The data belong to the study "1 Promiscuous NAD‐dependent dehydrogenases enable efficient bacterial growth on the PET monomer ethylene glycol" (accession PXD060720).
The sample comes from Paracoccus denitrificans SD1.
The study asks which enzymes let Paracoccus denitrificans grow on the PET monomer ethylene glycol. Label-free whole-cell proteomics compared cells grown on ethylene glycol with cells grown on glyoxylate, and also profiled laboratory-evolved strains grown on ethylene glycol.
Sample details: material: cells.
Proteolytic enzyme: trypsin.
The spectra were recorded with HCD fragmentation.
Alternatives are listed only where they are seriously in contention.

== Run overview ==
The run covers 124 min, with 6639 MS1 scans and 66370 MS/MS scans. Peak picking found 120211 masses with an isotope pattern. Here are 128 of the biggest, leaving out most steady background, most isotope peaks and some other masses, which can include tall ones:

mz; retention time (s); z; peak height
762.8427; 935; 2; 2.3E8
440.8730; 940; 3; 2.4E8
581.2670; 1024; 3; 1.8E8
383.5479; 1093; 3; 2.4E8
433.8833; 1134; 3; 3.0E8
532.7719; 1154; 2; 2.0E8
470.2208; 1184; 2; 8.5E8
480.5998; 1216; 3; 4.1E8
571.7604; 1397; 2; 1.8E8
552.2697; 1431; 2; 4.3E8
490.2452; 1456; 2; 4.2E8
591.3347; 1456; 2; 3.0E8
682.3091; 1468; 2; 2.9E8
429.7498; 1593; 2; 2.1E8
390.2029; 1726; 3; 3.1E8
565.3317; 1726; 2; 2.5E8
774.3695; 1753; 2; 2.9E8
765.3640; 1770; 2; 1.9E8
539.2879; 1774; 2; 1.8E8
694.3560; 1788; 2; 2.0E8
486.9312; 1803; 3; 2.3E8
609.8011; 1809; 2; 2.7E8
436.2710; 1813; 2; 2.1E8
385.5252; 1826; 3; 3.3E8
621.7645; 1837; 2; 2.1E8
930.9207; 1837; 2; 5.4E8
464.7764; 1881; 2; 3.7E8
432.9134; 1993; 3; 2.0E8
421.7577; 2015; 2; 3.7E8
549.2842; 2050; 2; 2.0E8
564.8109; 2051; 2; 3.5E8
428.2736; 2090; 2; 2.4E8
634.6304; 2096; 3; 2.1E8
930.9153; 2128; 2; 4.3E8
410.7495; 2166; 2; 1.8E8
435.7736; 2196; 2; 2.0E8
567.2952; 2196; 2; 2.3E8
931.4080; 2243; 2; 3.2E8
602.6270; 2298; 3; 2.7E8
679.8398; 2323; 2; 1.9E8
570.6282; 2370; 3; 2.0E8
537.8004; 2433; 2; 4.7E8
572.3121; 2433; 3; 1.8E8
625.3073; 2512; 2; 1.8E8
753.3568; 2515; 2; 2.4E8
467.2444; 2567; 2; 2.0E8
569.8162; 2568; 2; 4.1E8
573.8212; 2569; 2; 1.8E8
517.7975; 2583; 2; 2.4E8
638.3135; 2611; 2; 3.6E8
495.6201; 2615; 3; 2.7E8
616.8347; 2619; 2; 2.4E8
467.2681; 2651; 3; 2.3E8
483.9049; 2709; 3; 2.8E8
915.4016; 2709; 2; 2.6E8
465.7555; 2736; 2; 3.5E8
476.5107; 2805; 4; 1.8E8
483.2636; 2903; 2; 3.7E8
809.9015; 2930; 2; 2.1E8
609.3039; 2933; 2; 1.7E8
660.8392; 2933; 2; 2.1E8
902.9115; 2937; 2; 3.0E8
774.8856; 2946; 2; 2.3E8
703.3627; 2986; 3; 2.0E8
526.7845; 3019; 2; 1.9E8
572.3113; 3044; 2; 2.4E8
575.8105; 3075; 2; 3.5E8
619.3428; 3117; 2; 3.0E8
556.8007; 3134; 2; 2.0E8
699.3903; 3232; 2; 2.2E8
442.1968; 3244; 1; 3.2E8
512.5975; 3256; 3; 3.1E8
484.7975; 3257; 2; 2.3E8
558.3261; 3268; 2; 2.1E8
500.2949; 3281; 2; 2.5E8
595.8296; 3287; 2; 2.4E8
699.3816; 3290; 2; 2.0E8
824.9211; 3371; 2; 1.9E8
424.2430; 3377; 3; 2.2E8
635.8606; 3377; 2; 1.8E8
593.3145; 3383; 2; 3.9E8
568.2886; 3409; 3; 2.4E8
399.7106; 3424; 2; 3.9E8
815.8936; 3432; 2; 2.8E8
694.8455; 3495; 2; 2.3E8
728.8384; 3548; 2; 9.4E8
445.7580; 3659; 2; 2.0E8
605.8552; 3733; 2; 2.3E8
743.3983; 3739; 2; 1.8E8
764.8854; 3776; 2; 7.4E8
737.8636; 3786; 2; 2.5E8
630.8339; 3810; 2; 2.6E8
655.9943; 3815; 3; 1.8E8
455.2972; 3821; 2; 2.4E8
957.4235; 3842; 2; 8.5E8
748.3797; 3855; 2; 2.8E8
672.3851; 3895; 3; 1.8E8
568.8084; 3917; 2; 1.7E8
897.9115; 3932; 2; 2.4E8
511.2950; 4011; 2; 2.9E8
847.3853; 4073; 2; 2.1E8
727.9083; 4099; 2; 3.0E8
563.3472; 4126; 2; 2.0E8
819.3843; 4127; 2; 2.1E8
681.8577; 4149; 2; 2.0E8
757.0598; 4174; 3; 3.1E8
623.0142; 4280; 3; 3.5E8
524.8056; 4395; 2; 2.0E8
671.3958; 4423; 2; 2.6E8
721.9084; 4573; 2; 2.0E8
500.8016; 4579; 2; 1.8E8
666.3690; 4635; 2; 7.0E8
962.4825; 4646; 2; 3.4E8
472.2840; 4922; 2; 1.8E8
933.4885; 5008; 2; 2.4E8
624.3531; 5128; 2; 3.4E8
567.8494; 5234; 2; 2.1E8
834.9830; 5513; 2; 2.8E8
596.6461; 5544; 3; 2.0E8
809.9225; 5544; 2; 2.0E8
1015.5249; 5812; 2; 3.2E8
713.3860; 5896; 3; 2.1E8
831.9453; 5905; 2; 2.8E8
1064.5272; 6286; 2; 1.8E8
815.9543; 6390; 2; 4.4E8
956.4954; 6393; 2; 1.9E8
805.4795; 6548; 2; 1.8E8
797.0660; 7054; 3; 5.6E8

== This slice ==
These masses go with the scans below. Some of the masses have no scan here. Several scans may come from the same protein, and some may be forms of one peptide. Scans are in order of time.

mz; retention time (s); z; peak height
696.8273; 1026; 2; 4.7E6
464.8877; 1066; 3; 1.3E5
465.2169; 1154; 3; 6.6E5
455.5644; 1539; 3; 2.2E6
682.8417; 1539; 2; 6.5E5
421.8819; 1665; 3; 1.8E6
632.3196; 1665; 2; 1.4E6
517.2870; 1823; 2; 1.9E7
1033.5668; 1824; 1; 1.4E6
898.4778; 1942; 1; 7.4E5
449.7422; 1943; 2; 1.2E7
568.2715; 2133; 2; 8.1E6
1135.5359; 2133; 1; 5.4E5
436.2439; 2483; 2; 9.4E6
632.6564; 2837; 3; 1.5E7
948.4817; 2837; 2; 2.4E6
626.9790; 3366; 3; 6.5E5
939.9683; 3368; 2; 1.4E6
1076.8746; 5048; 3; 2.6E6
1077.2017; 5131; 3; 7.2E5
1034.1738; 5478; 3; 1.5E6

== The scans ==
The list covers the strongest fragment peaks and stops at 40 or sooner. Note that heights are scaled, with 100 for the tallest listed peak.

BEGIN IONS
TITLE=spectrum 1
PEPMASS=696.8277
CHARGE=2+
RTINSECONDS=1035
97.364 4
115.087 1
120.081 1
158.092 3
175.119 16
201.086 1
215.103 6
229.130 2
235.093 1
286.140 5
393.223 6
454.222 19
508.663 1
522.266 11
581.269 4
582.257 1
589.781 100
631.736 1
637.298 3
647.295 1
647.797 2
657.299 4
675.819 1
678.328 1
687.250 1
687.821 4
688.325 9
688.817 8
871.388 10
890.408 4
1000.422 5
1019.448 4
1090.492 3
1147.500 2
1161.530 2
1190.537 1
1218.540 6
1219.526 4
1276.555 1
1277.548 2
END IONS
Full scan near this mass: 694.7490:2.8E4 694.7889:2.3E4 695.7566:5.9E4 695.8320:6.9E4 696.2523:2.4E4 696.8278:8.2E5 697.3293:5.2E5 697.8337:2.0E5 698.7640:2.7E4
Peptide matches: {"VDAAENRDEFAR": "secure, 99%"}
From: Transketolase (Pden_1275, A1B1I6)
Identified fragments:
m/z 120.081: Imm-F
m/z 158.092: y1-NH3
m/z 175.119: y1
m/z 201.086: internal AE
m/z 215.103: b2
m/z 229.130: y2-NH3
m/z 286.140: b3
m/z 393.223: y3
m/z 454.222: y7(2+)
m/z 522.266: y4
m/z 581.269: y10-NH3(2+)
m/z 582.257: b6-H2O
m/z 589.781: y10(2+)
m/z 637.298: y5
m/z 647.295: y11(2+)
m/z 647.797: y11(2+) 13C
m/z 687.821: p-H2O(2+)
m/z 871.388: b8
m/z 890.408: y7-NH3
m/z 1019.448: y8-NH3
m/z 1090.492: y9-NH3
m/z 1147.500: b10
m/z 1161.530: y10-NH3
m/z 1190.537: a11
m/z 1218.540: b11
m/z 1276.555: y11-NH3
m/z 1277.548: y11-NH3 13C

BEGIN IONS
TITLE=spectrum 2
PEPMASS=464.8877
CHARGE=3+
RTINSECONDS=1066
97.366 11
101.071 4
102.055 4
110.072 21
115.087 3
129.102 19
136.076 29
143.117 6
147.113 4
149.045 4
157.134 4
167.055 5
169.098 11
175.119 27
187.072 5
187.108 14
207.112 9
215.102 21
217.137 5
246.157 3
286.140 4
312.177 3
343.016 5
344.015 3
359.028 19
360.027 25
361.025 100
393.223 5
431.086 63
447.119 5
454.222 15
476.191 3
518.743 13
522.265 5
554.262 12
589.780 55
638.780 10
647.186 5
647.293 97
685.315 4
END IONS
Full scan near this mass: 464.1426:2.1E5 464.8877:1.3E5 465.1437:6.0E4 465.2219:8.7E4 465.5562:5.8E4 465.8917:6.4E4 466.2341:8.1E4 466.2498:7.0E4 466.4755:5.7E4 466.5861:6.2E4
The same neutral mass as scan 1, in a different charge state. Recurring here: scan 1's b2, b3, y1, y3, y4, y7(2+), y10(2+) and y11(2+).
Peptide matches: {"VDAAENRDEFAR": "secure, 99%"}
From: Transketolase (Pden_1275, A1B1I6)
Identified fragments:
m/z 102.055: Imm-E
m/z 175.119: y1
m/z 187.072: internal DA
m/z 187.108: a2
m/z 215.102: b2
m/z 246.157: y2
m/z 286.140: b3
m/z 393.223: y3
m/z 454.222: y7(2+)
m/z 518.743: y8(2+)
m/z 522.265: y4
m/z 554.262: y9(2+)
m/z 589.780: y10(2+)
m/z 638.780: y11-NH3(2+)
m/z 647.293: y11(2+)

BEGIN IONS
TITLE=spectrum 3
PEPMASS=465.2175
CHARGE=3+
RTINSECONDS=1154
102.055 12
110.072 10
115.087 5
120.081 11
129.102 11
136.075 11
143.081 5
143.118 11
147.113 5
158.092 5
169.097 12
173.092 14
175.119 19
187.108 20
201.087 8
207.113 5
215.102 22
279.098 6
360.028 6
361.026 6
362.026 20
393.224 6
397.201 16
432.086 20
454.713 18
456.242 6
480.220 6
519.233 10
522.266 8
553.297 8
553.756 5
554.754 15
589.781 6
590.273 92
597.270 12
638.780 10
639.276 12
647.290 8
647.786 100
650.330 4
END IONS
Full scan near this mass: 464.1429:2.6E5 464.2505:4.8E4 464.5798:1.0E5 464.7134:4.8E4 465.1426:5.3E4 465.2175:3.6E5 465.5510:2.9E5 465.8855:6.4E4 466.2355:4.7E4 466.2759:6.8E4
Against scan 2, the neutral mass is about 0.99 Da heavier. Shared peaks include scan 2's b2, y1, y3 and y4. Shifted by that mass, divided by the ion's charge: scan 2's y7(2+) to 454.713, y8(2+) to 519.233, y9(2+) to 554.754, y10(2+) to 590.273, y11(2+) to 647.786.
Peptide matches: {"VDAAEN(+0.98)RDEFAR": "secure, 99%"}
From: Transketolase (Pden_1275, A1B1I6)
Identified fragments:
m/z 102.055: Imm-E
m/z 115.087: internal AA-CO
m/z 120.081: Imm-F
m/z 143.081: internal AA
m/z 158.092: y1-NH3
m/z 173.092: internal AE-CO
m/z 175.119: y1
m/z 187.108: a2
m/z 201.087: internal AE
m/z 215.102: b2
m/z 393.224: y3
m/z 397.201: y6(2+)
m/z 454.713: y7(2+)
m/z 519.233: y8(2+)
m/z 522.266: y4
m/z 554.754: y9(2+)
m/z 590.273: y10(2+)
m/z 638.780: y11-H2O(2+)
m/z 639.276: y11-NH3(2+)
m/z 647.786: y11(2+)

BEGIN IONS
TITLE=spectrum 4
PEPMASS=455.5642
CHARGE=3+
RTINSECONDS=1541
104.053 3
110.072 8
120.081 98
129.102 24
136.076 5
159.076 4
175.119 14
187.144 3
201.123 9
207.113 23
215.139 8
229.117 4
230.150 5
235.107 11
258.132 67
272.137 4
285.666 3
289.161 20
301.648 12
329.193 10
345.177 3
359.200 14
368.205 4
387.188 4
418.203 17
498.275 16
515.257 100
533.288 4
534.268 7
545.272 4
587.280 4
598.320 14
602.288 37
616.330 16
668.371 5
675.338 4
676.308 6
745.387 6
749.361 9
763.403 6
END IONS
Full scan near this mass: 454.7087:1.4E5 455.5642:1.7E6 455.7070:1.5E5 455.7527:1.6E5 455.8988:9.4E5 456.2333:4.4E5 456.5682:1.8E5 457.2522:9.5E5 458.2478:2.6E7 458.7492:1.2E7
Peptide matches: {"TKDLGTFSPENR": "secure, 99%"}
From: Transketolase (Pden_1275, A1B1I6)
Identified fragments:
m/z 120.081: Imm-F
m/z 159.076: internal GT
m/z 175.119: y1
m/z 201.123: internal DL-CO
m/z 207.113: internal FS-CO
m/z 229.117: internal DL
m/z 230.150: b2
m/z 235.107: internal FS
m/z 258.132: y4(2+)
m/z 272.137: y2-NH3
m/z 289.161: y2
m/z 301.648: y5(2+)
m/z 345.177: b3
m/z 387.188: internal DLGT
m/z 418.203: y3
m/z 515.257: y4
m/z 587.280: b11-NH3(2+)
m/z 598.320: b6-H2O
m/z 602.288: y5
m/z 616.330: b6
m/z 745.387: b7-H2O
m/z 749.361: y6
m/z 763.403: b7

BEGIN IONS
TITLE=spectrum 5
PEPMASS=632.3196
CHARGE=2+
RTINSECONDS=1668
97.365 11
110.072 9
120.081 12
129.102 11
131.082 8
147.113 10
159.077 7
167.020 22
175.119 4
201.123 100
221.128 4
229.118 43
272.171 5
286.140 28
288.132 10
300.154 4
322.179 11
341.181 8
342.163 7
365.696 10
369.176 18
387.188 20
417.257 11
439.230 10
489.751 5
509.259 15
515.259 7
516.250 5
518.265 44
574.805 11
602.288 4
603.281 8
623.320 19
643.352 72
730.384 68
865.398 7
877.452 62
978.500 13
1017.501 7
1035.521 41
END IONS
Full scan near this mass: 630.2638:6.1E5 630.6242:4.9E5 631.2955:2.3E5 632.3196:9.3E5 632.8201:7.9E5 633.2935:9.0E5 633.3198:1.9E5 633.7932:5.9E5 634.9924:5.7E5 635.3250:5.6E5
Peptide matches: {"DLGTFSPENRK": "secure, 99%"}
From: Transketolase (Pden_1275, A1B1I6)
Identified fragments:
m/z 120.081: Imm-F
m/z 129.102: y1-H2O
m/z 131.082: internal GT-CO
m/z 147.113: y1
m/z 159.077: internal GT
m/z 201.123: a2
m/z 229.118: b2
m/z 286.140: b3
m/z 322.179: y5(2+)
m/z 365.696: y6(2+)
m/z 369.176: b4-H2O
m/z 387.188: b4
m/z 417.257: y3
m/z 439.230: y7(2+)
m/z 489.751: y8(2+)
m/z 509.259: y9-H2O(2+)
m/z 516.250: b5-H2O
m/z 518.265: y9(2+)
m/z 574.805: y10(2+)
m/z 603.281: b6-H2O
m/z 623.320: p-H2O(2+)
m/z 643.352: y5
m/z 730.384: y6
m/z 877.452: y7
m/z 978.500: y8
m/z 1035.521: y9

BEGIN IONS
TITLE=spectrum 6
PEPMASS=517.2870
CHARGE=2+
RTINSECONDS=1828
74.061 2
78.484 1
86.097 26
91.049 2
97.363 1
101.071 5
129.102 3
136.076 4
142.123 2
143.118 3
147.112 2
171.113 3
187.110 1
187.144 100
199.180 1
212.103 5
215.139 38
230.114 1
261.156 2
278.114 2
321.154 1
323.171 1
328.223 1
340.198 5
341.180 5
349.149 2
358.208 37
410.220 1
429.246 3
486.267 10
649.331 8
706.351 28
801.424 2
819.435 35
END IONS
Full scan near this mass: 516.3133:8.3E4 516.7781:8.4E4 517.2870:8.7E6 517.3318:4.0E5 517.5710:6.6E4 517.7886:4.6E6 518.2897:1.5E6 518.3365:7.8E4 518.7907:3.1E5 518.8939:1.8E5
Peptide matches: {"TIIGYGAPNK": "secure, 99%"}
From: Transketolase (Pden_1275, A1B1I6)
Identified fragments:
m/z 74.061: a1
m/z 86.097: Imm-L/I
m/z 129.102: y1-H2O
m/z 136.076: Imm-Y
m/z 143.118: internal IG-CO
m/z 147.112: y1
m/z 171.113: internal IG
m/z 187.144: a2
m/z 212.103: internal PN
m/z 215.139: b2
m/z 261.156: y2
m/z 278.114: internal GYG
m/z 328.223: b3
m/z 340.198: y3-H2O
m/z 341.180: y3-NH3
m/z 349.149: internal GYGA
m/z 358.208: y3
m/z 410.220: y8(2+)
m/z 429.246: y4
m/z 486.267: y5
m/z 649.331: y6
m/z 706.351: y7
m/z 819.435: y8

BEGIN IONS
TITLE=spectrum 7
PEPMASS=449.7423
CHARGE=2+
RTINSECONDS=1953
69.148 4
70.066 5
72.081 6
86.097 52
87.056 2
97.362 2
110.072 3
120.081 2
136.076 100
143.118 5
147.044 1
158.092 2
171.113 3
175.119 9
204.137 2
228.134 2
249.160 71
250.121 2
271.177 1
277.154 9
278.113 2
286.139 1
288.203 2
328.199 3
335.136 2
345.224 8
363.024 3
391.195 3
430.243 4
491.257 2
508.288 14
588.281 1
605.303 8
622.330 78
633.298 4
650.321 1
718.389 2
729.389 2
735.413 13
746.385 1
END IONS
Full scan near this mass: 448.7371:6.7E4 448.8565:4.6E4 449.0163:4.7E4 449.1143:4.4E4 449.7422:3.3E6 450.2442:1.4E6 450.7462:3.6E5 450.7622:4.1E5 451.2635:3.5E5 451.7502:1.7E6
Peptide matches: {"YINYGIR": "secure, 99%"}
From: Transketolase (Pden_1275, A1B1I6)
Identified fragments:
m/z 86.097: Imm-L/I
m/z 87.056: Imm-N
m/z 136.076: Imm-Y
m/z 143.118: internal GI-CO
m/z 158.092: y1-NH3
m/z 171.113: internal GI
m/z 175.119: y1
m/z 228.134: internal IN
m/z 249.160: a2
m/z 271.177: y2-NH3
m/z 277.154: b2
m/z 278.113: internal NY
m/z 288.203: y2
m/z 328.199: y3-NH3
m/z 335.136: internal NYG
m/z 345.224: y3
m/z 391.195: b3
m/z 491.257: y4-NH3
m/z 508.288: y4
m/z 605.303: y5-NH3
m/z 622.330: y5
m/z 718.389: y6-NH3
m/z 735.413: y6

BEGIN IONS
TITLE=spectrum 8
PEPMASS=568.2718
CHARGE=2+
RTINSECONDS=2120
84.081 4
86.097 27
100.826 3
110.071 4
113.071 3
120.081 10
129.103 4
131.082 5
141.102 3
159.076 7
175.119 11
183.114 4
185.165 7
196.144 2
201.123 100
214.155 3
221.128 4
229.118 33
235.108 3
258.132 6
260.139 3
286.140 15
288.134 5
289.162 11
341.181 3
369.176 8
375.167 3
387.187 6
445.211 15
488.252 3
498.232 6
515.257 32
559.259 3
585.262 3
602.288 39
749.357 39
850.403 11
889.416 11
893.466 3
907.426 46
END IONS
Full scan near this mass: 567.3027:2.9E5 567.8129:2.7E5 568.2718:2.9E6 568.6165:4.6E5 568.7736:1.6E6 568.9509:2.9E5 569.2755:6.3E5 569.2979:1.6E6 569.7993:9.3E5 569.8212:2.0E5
Against scan 5, the neutral mass is about 128.10 Da lighter. The peaks in common include that scan's b2, b3 and b4. Shifted by that mass: scan 5's y3 to 289.162 (y2 here), y5 to 515.257 (y4 here), y6 to 602.288 (y5 here), y7 to 749.357 (y6 here), y8 to 850.403 (y7 here).
Peptide matches: {"DLGTFSPENR": "secure, 99%"}
From: Transketolase (Pden_1275, A1B1I6)
Identified fragments:
m/z 86.097: Imm-L/I
m/z 120.081: Imm-F
m/z 131.082: internal GT-CO
m/z 159.076: internal GT
m/z 175.119: y1
m/z 201.123: a2
m/z 229.118: b2
m/z 235.108: internal FS
m/z 286.140: b3
m/z 289.162: y2
m/z 369.176: b4-H2O
m/z 387.187: b4
m/z 445.211: y8-H2O(2+)
m/z 498.232: y4-NH3
m/z 515.257: y4
m/z 585.262: y5-NH3
m/z 602.288: y5
m/z 749.357: y6
m/z 850.403: y7
m/z 889.416: y8-H2O
m/z 907.426: y8

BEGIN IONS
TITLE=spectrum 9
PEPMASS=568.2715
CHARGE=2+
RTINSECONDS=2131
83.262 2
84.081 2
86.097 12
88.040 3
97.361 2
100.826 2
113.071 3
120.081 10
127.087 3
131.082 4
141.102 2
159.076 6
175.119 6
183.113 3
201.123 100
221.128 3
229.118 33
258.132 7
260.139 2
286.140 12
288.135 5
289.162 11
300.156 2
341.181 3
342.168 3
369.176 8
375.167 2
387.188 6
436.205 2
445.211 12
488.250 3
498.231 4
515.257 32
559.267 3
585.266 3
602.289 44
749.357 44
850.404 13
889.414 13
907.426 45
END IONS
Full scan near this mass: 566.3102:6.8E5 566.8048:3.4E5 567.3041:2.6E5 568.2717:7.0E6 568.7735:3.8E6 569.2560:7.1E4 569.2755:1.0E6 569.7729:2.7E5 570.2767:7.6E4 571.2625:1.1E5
The same precursor as scan 8 and at about the same time. The peaks in common include scan 8's b4, y1, y2, y4, y5, y6, y7 and y8.
Peptide matches: {"DLGTFSPENR": "secure, 99%"}
From: Transketolase (Pden_1275, A1B1I6)
Identified fragments:
m/z 86.097: Imm-L/I
m/z 88.040: a1
m/z 120.081: Imm-F
m/z 131.082: internal GT-CO
m/z 159.076: internal GT
m/z 175.119: y1
m/z 201.123: a2
m/z 229.118: b2
m/z 286.140: b3
m/z 289.162: y2
m/z 369.176: b4-H2O
m/z 387.188: b4
m/z 445.211: y8-H2O(2+)
m/z 498.231: y4-NH3
m/z 515.257: y4
m/z 559.267: p-H2O(2+)
m/z 585.266: y5-NH3
m/z 602.289: y5
m/z 749.357: y6
m/z 850.404: y7
m/z 889.414: y8-H2O
m/z 907.426: y8

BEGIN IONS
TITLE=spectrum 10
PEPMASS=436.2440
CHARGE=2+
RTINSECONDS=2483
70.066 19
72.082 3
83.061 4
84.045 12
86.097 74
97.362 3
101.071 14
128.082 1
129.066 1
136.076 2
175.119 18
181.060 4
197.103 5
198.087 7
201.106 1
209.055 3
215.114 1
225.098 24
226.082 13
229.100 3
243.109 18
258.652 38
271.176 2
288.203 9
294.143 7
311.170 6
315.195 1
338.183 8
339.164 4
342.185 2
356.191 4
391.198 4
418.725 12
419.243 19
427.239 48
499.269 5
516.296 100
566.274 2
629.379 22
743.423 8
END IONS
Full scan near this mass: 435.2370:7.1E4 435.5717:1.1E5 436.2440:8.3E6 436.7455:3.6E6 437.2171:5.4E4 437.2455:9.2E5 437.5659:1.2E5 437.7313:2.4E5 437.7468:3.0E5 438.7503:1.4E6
Peptide matches: {"QNLPMLR": "secure, 99%"}
From: Transketolase (Pden_1275, A1B1I6)
Identified fragments:
m/z 70.066: Imm-P
m/z 84.045: Imm-Q-NH3
m/z 86.097: Imm-L/I
m/z 101.071: a1
m/z 175.119: y1
m/z 201.106: internal PM-CO
m/z 215.114: a2
m/z 225.098: b2-H2O
m/z 226.082: b2-NH3
m/z 229.100: internal PM
m/z 243.109: b2
m/z 258.652: y4(2+)
m/z 271.176: y2-NH3
m/z 288.203: y2
m/z 315.195: y5(2+)
m/z 338.183: b3-H2O
m/z 339.164: b3-NH3
m/z 342.185: internal LPM
m/z 356.191: b3
m/z 419.243: y3
m/z 427.239: p-H2O(2+)
m/z 499.269: y4-NH3
m/z 516.296: y4
m/z 566.274: b5-H2O
m/z 629.379: y5
m/z 743.423: y6

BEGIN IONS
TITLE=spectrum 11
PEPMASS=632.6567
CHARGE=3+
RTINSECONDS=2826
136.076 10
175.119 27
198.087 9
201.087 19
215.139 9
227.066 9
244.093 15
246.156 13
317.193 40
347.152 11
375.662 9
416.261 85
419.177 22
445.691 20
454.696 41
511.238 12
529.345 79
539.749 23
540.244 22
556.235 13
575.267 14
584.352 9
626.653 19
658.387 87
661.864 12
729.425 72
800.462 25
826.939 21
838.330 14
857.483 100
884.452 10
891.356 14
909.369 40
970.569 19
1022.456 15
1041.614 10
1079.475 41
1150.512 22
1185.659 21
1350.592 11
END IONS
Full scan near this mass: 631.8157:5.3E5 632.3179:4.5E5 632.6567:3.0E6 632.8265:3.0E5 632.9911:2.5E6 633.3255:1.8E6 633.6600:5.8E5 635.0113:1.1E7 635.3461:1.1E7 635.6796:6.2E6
Peptide matches: {"QDSSGVHGSALGAAEIVAAR": "secure, 99%"}
From: Transketolase (Pden_1275, A1B1I6)
Identified fragments:
m/z 175.119: y1
m/z 201.087: internal AE
m/z 227.066: b2-NH3
m/z 244.093: b2
m/z 246.156: y2
m/z 317.193: y3
m/z 347.152: b7-H2O(2+)
m/z 375.662: b8-H2O(2+)
m/z 416.261: y4
m/z 419.177: b9-H2O(2+)
m/z 454.696: b10-H2O(2+)
m/z 511.238: b11-H2O(2+)
m/z 529.345: y5
m/z 539.749: b12-H2O(2+)
m/z 540.244: b12-NH3(2+)
m/z 556.235: b6-H2O
m/z 575.267: b13-H2O(2+)
m/z 626.653: p-H2O(3+)
m/z 658.387: y6
m/z 661.864: y14(2+)
m/z 729.425: y7
m/z 800.462: y8
m/z 826.939: y18(2+)
m/z 838.330: b9-NH3
m/z 857.483: y9
m/z 884.452: y19(2+)
m/z 909.369: b10-NH3
m/z 970.569: y10
m/z 1022.456: b11-NH3
m/z 1041.614: y11
m/z 1079.475: b12-NH3
m/z 1150.512: b13-NH3
m/z 1185.659: y13
m/z 1350.592: b15-NH3

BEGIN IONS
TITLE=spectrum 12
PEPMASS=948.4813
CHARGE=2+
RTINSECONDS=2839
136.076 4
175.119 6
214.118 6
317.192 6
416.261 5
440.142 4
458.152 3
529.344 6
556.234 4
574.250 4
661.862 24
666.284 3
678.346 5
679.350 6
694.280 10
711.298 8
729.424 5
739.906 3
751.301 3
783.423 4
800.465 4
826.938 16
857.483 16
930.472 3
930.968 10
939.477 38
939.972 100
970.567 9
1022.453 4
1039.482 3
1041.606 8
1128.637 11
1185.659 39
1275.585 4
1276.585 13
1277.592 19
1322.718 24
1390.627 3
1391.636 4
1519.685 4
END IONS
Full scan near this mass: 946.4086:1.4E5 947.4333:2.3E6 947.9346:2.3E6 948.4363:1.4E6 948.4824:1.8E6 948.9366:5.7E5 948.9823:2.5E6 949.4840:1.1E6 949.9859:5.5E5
Same neutral mass as scan 11, in a different charge state and at about the same time. Shared peaks include scan 11's y7, y8, y9, y10, y11, y13, y14(2+) and y18(2+).
Peptide matches: {"QDSSGVHGSALGAAEIVAAR": "secure, 99%"}
From: Transketolase (Pden_1275, A1B1I6)
Identified fragments:
m/z 175.119: y1
m/z 317.192: y3
m/z 416.261: y4
m/z 458.152: b5-NH3
m/z 529.344: y5
m/z 556.234: b6-H2O
m/z 574.250: b6
m/z 661.862: y14(2+)
m/z 694.280: b7-NH3
m/z 711.298: b7
m/z 729.424: y7
m/z 739.906: y16(2+)
m/z 751.301: b8-NH3
m/z 783.423: y17(2+)
m/z 800.465: y8
m/z 826.938: y18(2+)
m/z 857.483: y9
m/z 939.477: p-H2O(2+)
m/z 939.972: p-NH3(2+)
m/z 970.567: y10
m/z 1022.453: b11-NH3
m/z 1039.482: b11
m/z 1041.606: y11
m/z 1128.637: y12
m/z 1185.659: y13
m/z 1322.718: y14

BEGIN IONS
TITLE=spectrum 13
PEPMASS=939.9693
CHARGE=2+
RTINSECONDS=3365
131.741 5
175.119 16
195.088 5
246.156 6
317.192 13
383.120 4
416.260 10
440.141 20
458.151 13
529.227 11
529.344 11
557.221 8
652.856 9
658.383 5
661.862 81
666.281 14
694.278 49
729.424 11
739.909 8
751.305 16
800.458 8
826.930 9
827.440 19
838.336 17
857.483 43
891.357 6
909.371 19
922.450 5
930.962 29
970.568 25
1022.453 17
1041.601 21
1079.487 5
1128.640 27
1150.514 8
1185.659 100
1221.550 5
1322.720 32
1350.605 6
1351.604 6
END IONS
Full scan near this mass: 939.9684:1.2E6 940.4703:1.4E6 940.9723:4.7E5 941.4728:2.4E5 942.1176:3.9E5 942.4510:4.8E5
Compared with scan 12, the neutral mass is about 17.02 Da lighter. Recurring here: that scan's y10, y11, y12, y13, y14, y14(2+), y16(2+) and y18(2+). Shifted by that mass: scan 12's b6 to 557.221, b7 to 694.278, b11 to 1022.453.
Peptide matches: {"(-17.03)-QDSSGVHGSALGAAEIVAAR": "secure, 99%"}
From: Transketolase (Pden_1275, A1B1I6)
Identified fragments:
m/z 175.119: y1
m/z 195.088: internal HG
m/z 246.156: y2
m/z 317.192: y3
m/z 383.120: b4-H2O
m/z 416.260: y4
m/z 440.141: b5-H2O
m/z 458.151: b5
m/z 529.227: a6
m/z 529.344: y5
m/z 557.221: b6
m/z 652.856: y14-H2O(2+)
m/z 658.383: y6
m/z 661.862: y14(2+)
m/z 666.281: a7
m/z 694.278: b7
m/z 729.424: y7
m/z 739.909: y16(2+)
m/z 751.305: b8
m/z 800.458: y8
m/z 826.930: y18(2+)
m/z 838.336: b9
m/z 857.483: y9
m/z 891.357: b10-H2O
m/z 909.371: b10
m/z 930.962: p-H2O(2+)
m/z 970.568: y10
m/z 1022.453: b11
m/z 1041.601: y11
m/z 1079.487: b12
m/z 1128.640: y12
m/z 1150.514: b13
m/z 1185.659: y13
m/z 1221.550: b14
m/z 1322.720: y14
m/z 1350.605: b15
m/z 1351.604: b15 13C

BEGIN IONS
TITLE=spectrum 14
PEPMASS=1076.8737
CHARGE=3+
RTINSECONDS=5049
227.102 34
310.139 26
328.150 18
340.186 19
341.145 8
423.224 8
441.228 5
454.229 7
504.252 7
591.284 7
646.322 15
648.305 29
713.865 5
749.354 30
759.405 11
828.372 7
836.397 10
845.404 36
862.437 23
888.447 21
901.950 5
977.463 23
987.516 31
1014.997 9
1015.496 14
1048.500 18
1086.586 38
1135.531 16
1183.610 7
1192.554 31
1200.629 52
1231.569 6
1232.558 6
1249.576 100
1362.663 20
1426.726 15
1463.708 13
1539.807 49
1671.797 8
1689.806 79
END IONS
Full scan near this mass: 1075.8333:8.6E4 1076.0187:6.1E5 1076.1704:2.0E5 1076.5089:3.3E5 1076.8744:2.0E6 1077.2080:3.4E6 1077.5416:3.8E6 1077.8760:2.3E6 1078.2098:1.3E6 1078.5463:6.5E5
Peptide matches: {"KASEMVLEVVNPELPETIGGSADLTGSNNTR": "secure, 99%"}
From: Transketolase (Pden_1275, A1B1I6)
Identified fragments:
m/z 227.102: internal PE
m/z 310.139: internal PET-H2O
m/z 328.150: internal PET
m/z 340.186: internal PEL
m/z 341.145: internal NPE
m/z 454.229: internal NPEL
m/z 504.252: y4
m/z 591.284: y5
m/z 646.322: b6
m/z 648.305: y6
m/z 713.865: b13(2+)
m/z 749.354: y7
m/z 759.405: b7
m/z 836.397: y17-H2O(2+)
m/z 845.404: y17(2+)
m/z 862.437: y8
m/z 888.447: b8
m/z 901.950: y18(2+)
m/z 977.463: y9
m/z 987.516: b9
m/z 1014.997: y20(2+)
m/z 1015.496: y20(2+) 13C
m/z 1048.500: y10
m/z 1086.586: b10
m/z 1135.531: y11
m/z 1183.610: b11-NH3
m/z 1192.554: y12
m/z 1200.629: b11
m/z 1231.569: y13-H2O
m/z 1232.558: y13-NH3
m/z 1249.576: y13
m/z 1362.663: y14
m/z 1426.726: b13
m/z 1463.708: y15
m/z 1539.807: b14
m/z 1671.797: y17-H2O
m/z 1689.806: y17

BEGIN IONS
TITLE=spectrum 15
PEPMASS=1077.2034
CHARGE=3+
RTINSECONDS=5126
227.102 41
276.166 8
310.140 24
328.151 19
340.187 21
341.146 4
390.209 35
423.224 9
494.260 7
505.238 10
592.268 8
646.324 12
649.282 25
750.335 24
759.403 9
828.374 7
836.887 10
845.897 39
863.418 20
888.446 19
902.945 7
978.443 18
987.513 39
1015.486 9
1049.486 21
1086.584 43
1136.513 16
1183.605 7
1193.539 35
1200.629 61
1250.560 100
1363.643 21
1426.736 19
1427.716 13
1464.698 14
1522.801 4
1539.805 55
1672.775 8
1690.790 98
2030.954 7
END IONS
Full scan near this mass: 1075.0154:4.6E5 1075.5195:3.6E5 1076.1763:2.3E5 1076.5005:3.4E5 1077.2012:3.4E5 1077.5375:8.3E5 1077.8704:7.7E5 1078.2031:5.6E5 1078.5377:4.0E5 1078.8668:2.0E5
Relative to scan 14, the neutral mass is about 0.99 Da heavier. The peaks in common include scan 14's b6, b7, b8, b9, b10, b11, b13 and b14. Moved by the same mass: that scan's y4 to 505.238, y5 to 592.268, y6 to 649.282, y7 to 750.335, y8 to 863.418.
Peptide matches: {"KASEMVLEVVNPELPETIGGSADLTGSN(+0.98)NTR": "probable, 95%"}
From: Transketolase (Pden_1275, A1B1I6)
Identified fragments:
m/z 227.102: internal PE
m/z 276.166: y2
m/z 310.140: internal PET-H2O
m/z 328.151: internal PET
m/z 340.187: internal PEL
m/z 341.146: internal NPE
m/z 390.209: y3
m/z 494.260: b9(2+)
m/z 505.238: y4
m/z 592.268: y5
m/z 646.324: b6
m/z 649.282: y6
m/z 750.335: y7
m/z 759.403: b7
m/z 836.887: y17-H2O(2+)
m/z 845.897: y17(2+)
m/z 863.418: y8
m/z 888.446: b8
m/z 978.443: y9
m/z 987.513: b9
m/z 1015.486: y20(2+)
m/z 1049.486: y10
m/z 1086.584: b10
m/z 1136.513: y11
m/z 1183.605: b11-NH3
m/z 1193.539: y12
m/z 1200.629: b11
m/z 1250.560: y13
m/z 1363.643: y14
m/z 1426.736: b13
m/z 1464.698: y15
m/z 1522.801: b14-NH3
m/z 1539.805: b14
m/z 1672.775: y17-H2O
m/z 1690.790: y17

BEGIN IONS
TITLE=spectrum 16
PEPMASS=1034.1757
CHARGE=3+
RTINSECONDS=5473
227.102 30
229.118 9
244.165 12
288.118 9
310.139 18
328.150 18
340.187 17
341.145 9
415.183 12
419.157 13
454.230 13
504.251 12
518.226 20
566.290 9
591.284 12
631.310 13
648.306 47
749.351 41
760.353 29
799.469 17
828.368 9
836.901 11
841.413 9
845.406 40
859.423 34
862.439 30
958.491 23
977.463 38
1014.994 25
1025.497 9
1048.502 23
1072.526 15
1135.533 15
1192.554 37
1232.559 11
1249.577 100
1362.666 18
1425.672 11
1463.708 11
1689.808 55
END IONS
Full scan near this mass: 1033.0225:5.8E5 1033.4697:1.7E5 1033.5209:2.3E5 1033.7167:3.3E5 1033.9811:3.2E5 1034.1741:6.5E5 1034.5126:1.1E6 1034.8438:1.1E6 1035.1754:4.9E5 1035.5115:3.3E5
Against scan 14, the neutral mass is about 128.09 Da lighter. Shared peaks include that scan's y11, y12, y13, y14, y15, y17, y17(2+) and y20(2+). Shifted by that mass: scan 14's b6 to 518.226 (b5 here), b7 to 631.310 (b6 here), b8 to 760.353 (b7 here), b9 to 859.423 (b8 here), b10 to 958.491 (b9 here).
Peptide matches: {"ASEMVLEVVNPELPETIGGSADLTGSNNTR": "secure, 99%"}
From: Transketolase (Pden_1275, A1B1I6)
Identified fragments:
m/z 227.102: internal PE
m/z 229.118: internal EV
m/z 288.118: b3
m/z 310.139: internal PET-H2O
m/z 328.150: internal PET
m/z 340.187: internal PEL
m/z 341.145: internal NPE
m/z 419.157: b4
m/z 454.230: internal NPEL
m/z 504.251: y4
m/z 518.226: b5
m/z 591.284: y5
m/z 631.310: b6
m/z 648.306: y6
m/z 749.351: y7
m/z 760.353: b7
m/z 841.413: b8-H2O
m/z 845.406: y17(2+)
m/z 859.423: b8
m/z 862.439: y8
m/z 958.491: b9
m/z 977.463: y9
m/z 1014.994: y20(2+)
m/z 1048.502: y10
m/z 1072.526: b10
m/z 1135.533: y11
m/z 1192.554: y12
m/z 1232.559: y13-NH3
m/z 1249.577: y13
m/z 1362.666: y14
m/z 1463.708: y15
m/z 1689.808: y17

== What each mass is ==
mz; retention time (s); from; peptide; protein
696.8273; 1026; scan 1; VDAAENRDEFAR; Transketolase (A1B1I6)
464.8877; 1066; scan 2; VDAAENRDEFAR; Transketolase (A1B1I6)
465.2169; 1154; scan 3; VDAAEN(+0.98)RDEFAR; Transketolase (A1B1I6)
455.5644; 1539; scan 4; TKDLGTFSPENR; Transketolase (A1B1I6)
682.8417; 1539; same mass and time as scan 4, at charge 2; TKDLGTFSPENR; Transketolase (A1B1I6)
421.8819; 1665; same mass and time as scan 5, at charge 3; DLGTFSPENRK; Transketolase (A1B1I6)
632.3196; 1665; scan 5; DLGTFSPENRK; Transketolase (A1B1I6)
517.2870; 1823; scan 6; TIIGYGAPNK; Transketolase (A1B1I6)
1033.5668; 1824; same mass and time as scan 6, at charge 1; TIIGYGAPNK; Transketolase (A1B1I6)
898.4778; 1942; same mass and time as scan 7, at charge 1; YINYGIR; Transketolase (A1B1I6)
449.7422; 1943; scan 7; YINYGIR; Transketolase (A1B1I6)
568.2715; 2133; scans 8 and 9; DLGTFSPENR; Transketolase (A1B1I6)
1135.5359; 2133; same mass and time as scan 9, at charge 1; DLGTFSPENR; Transketolase (A1B1I6)
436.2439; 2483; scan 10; QNLPMLR; Transketolase (A1B1I6)
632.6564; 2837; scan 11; QDSSGVHGSALGAAEIVAAR; Transketolase (A1B1I6)
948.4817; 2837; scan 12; QDSSGVHGSALGAAEIVAAR; Transketolase (A1B1I6)
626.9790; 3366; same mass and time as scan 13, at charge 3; (-17.03)-QDSSGVHGSALGAAEIVAAR; Transketolase (A1B1I6)
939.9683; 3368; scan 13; (-17.03)-QDSSGVHGSALGAAEIVAAR; Transketolase (A1B1I6)
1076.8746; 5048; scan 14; KASEMVLEVVNPELPETIGGSADLTGSNNTR; Transketolase (A1B1I6)
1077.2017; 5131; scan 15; KASEMVLEVVNPELPETIGGSADLTGSN(+0.98)NTR; Transketolase (A1B1I6)
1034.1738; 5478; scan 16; ASEMVLEVVNPELPETIGGSADLTGSNNTR; Transketolase (A1B1I6)

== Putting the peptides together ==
- Scans 1, 2, 3, 4, 5, 6, 7, 8, 9, 10, 11, 12, 13, 14, 15 and 16: 10 peptides of Transketolase (Pden_1275, A1B1I6). These scans cover residues 252-281, 319-330, 362-405, 408-414 and 525-531 of its 672 residues.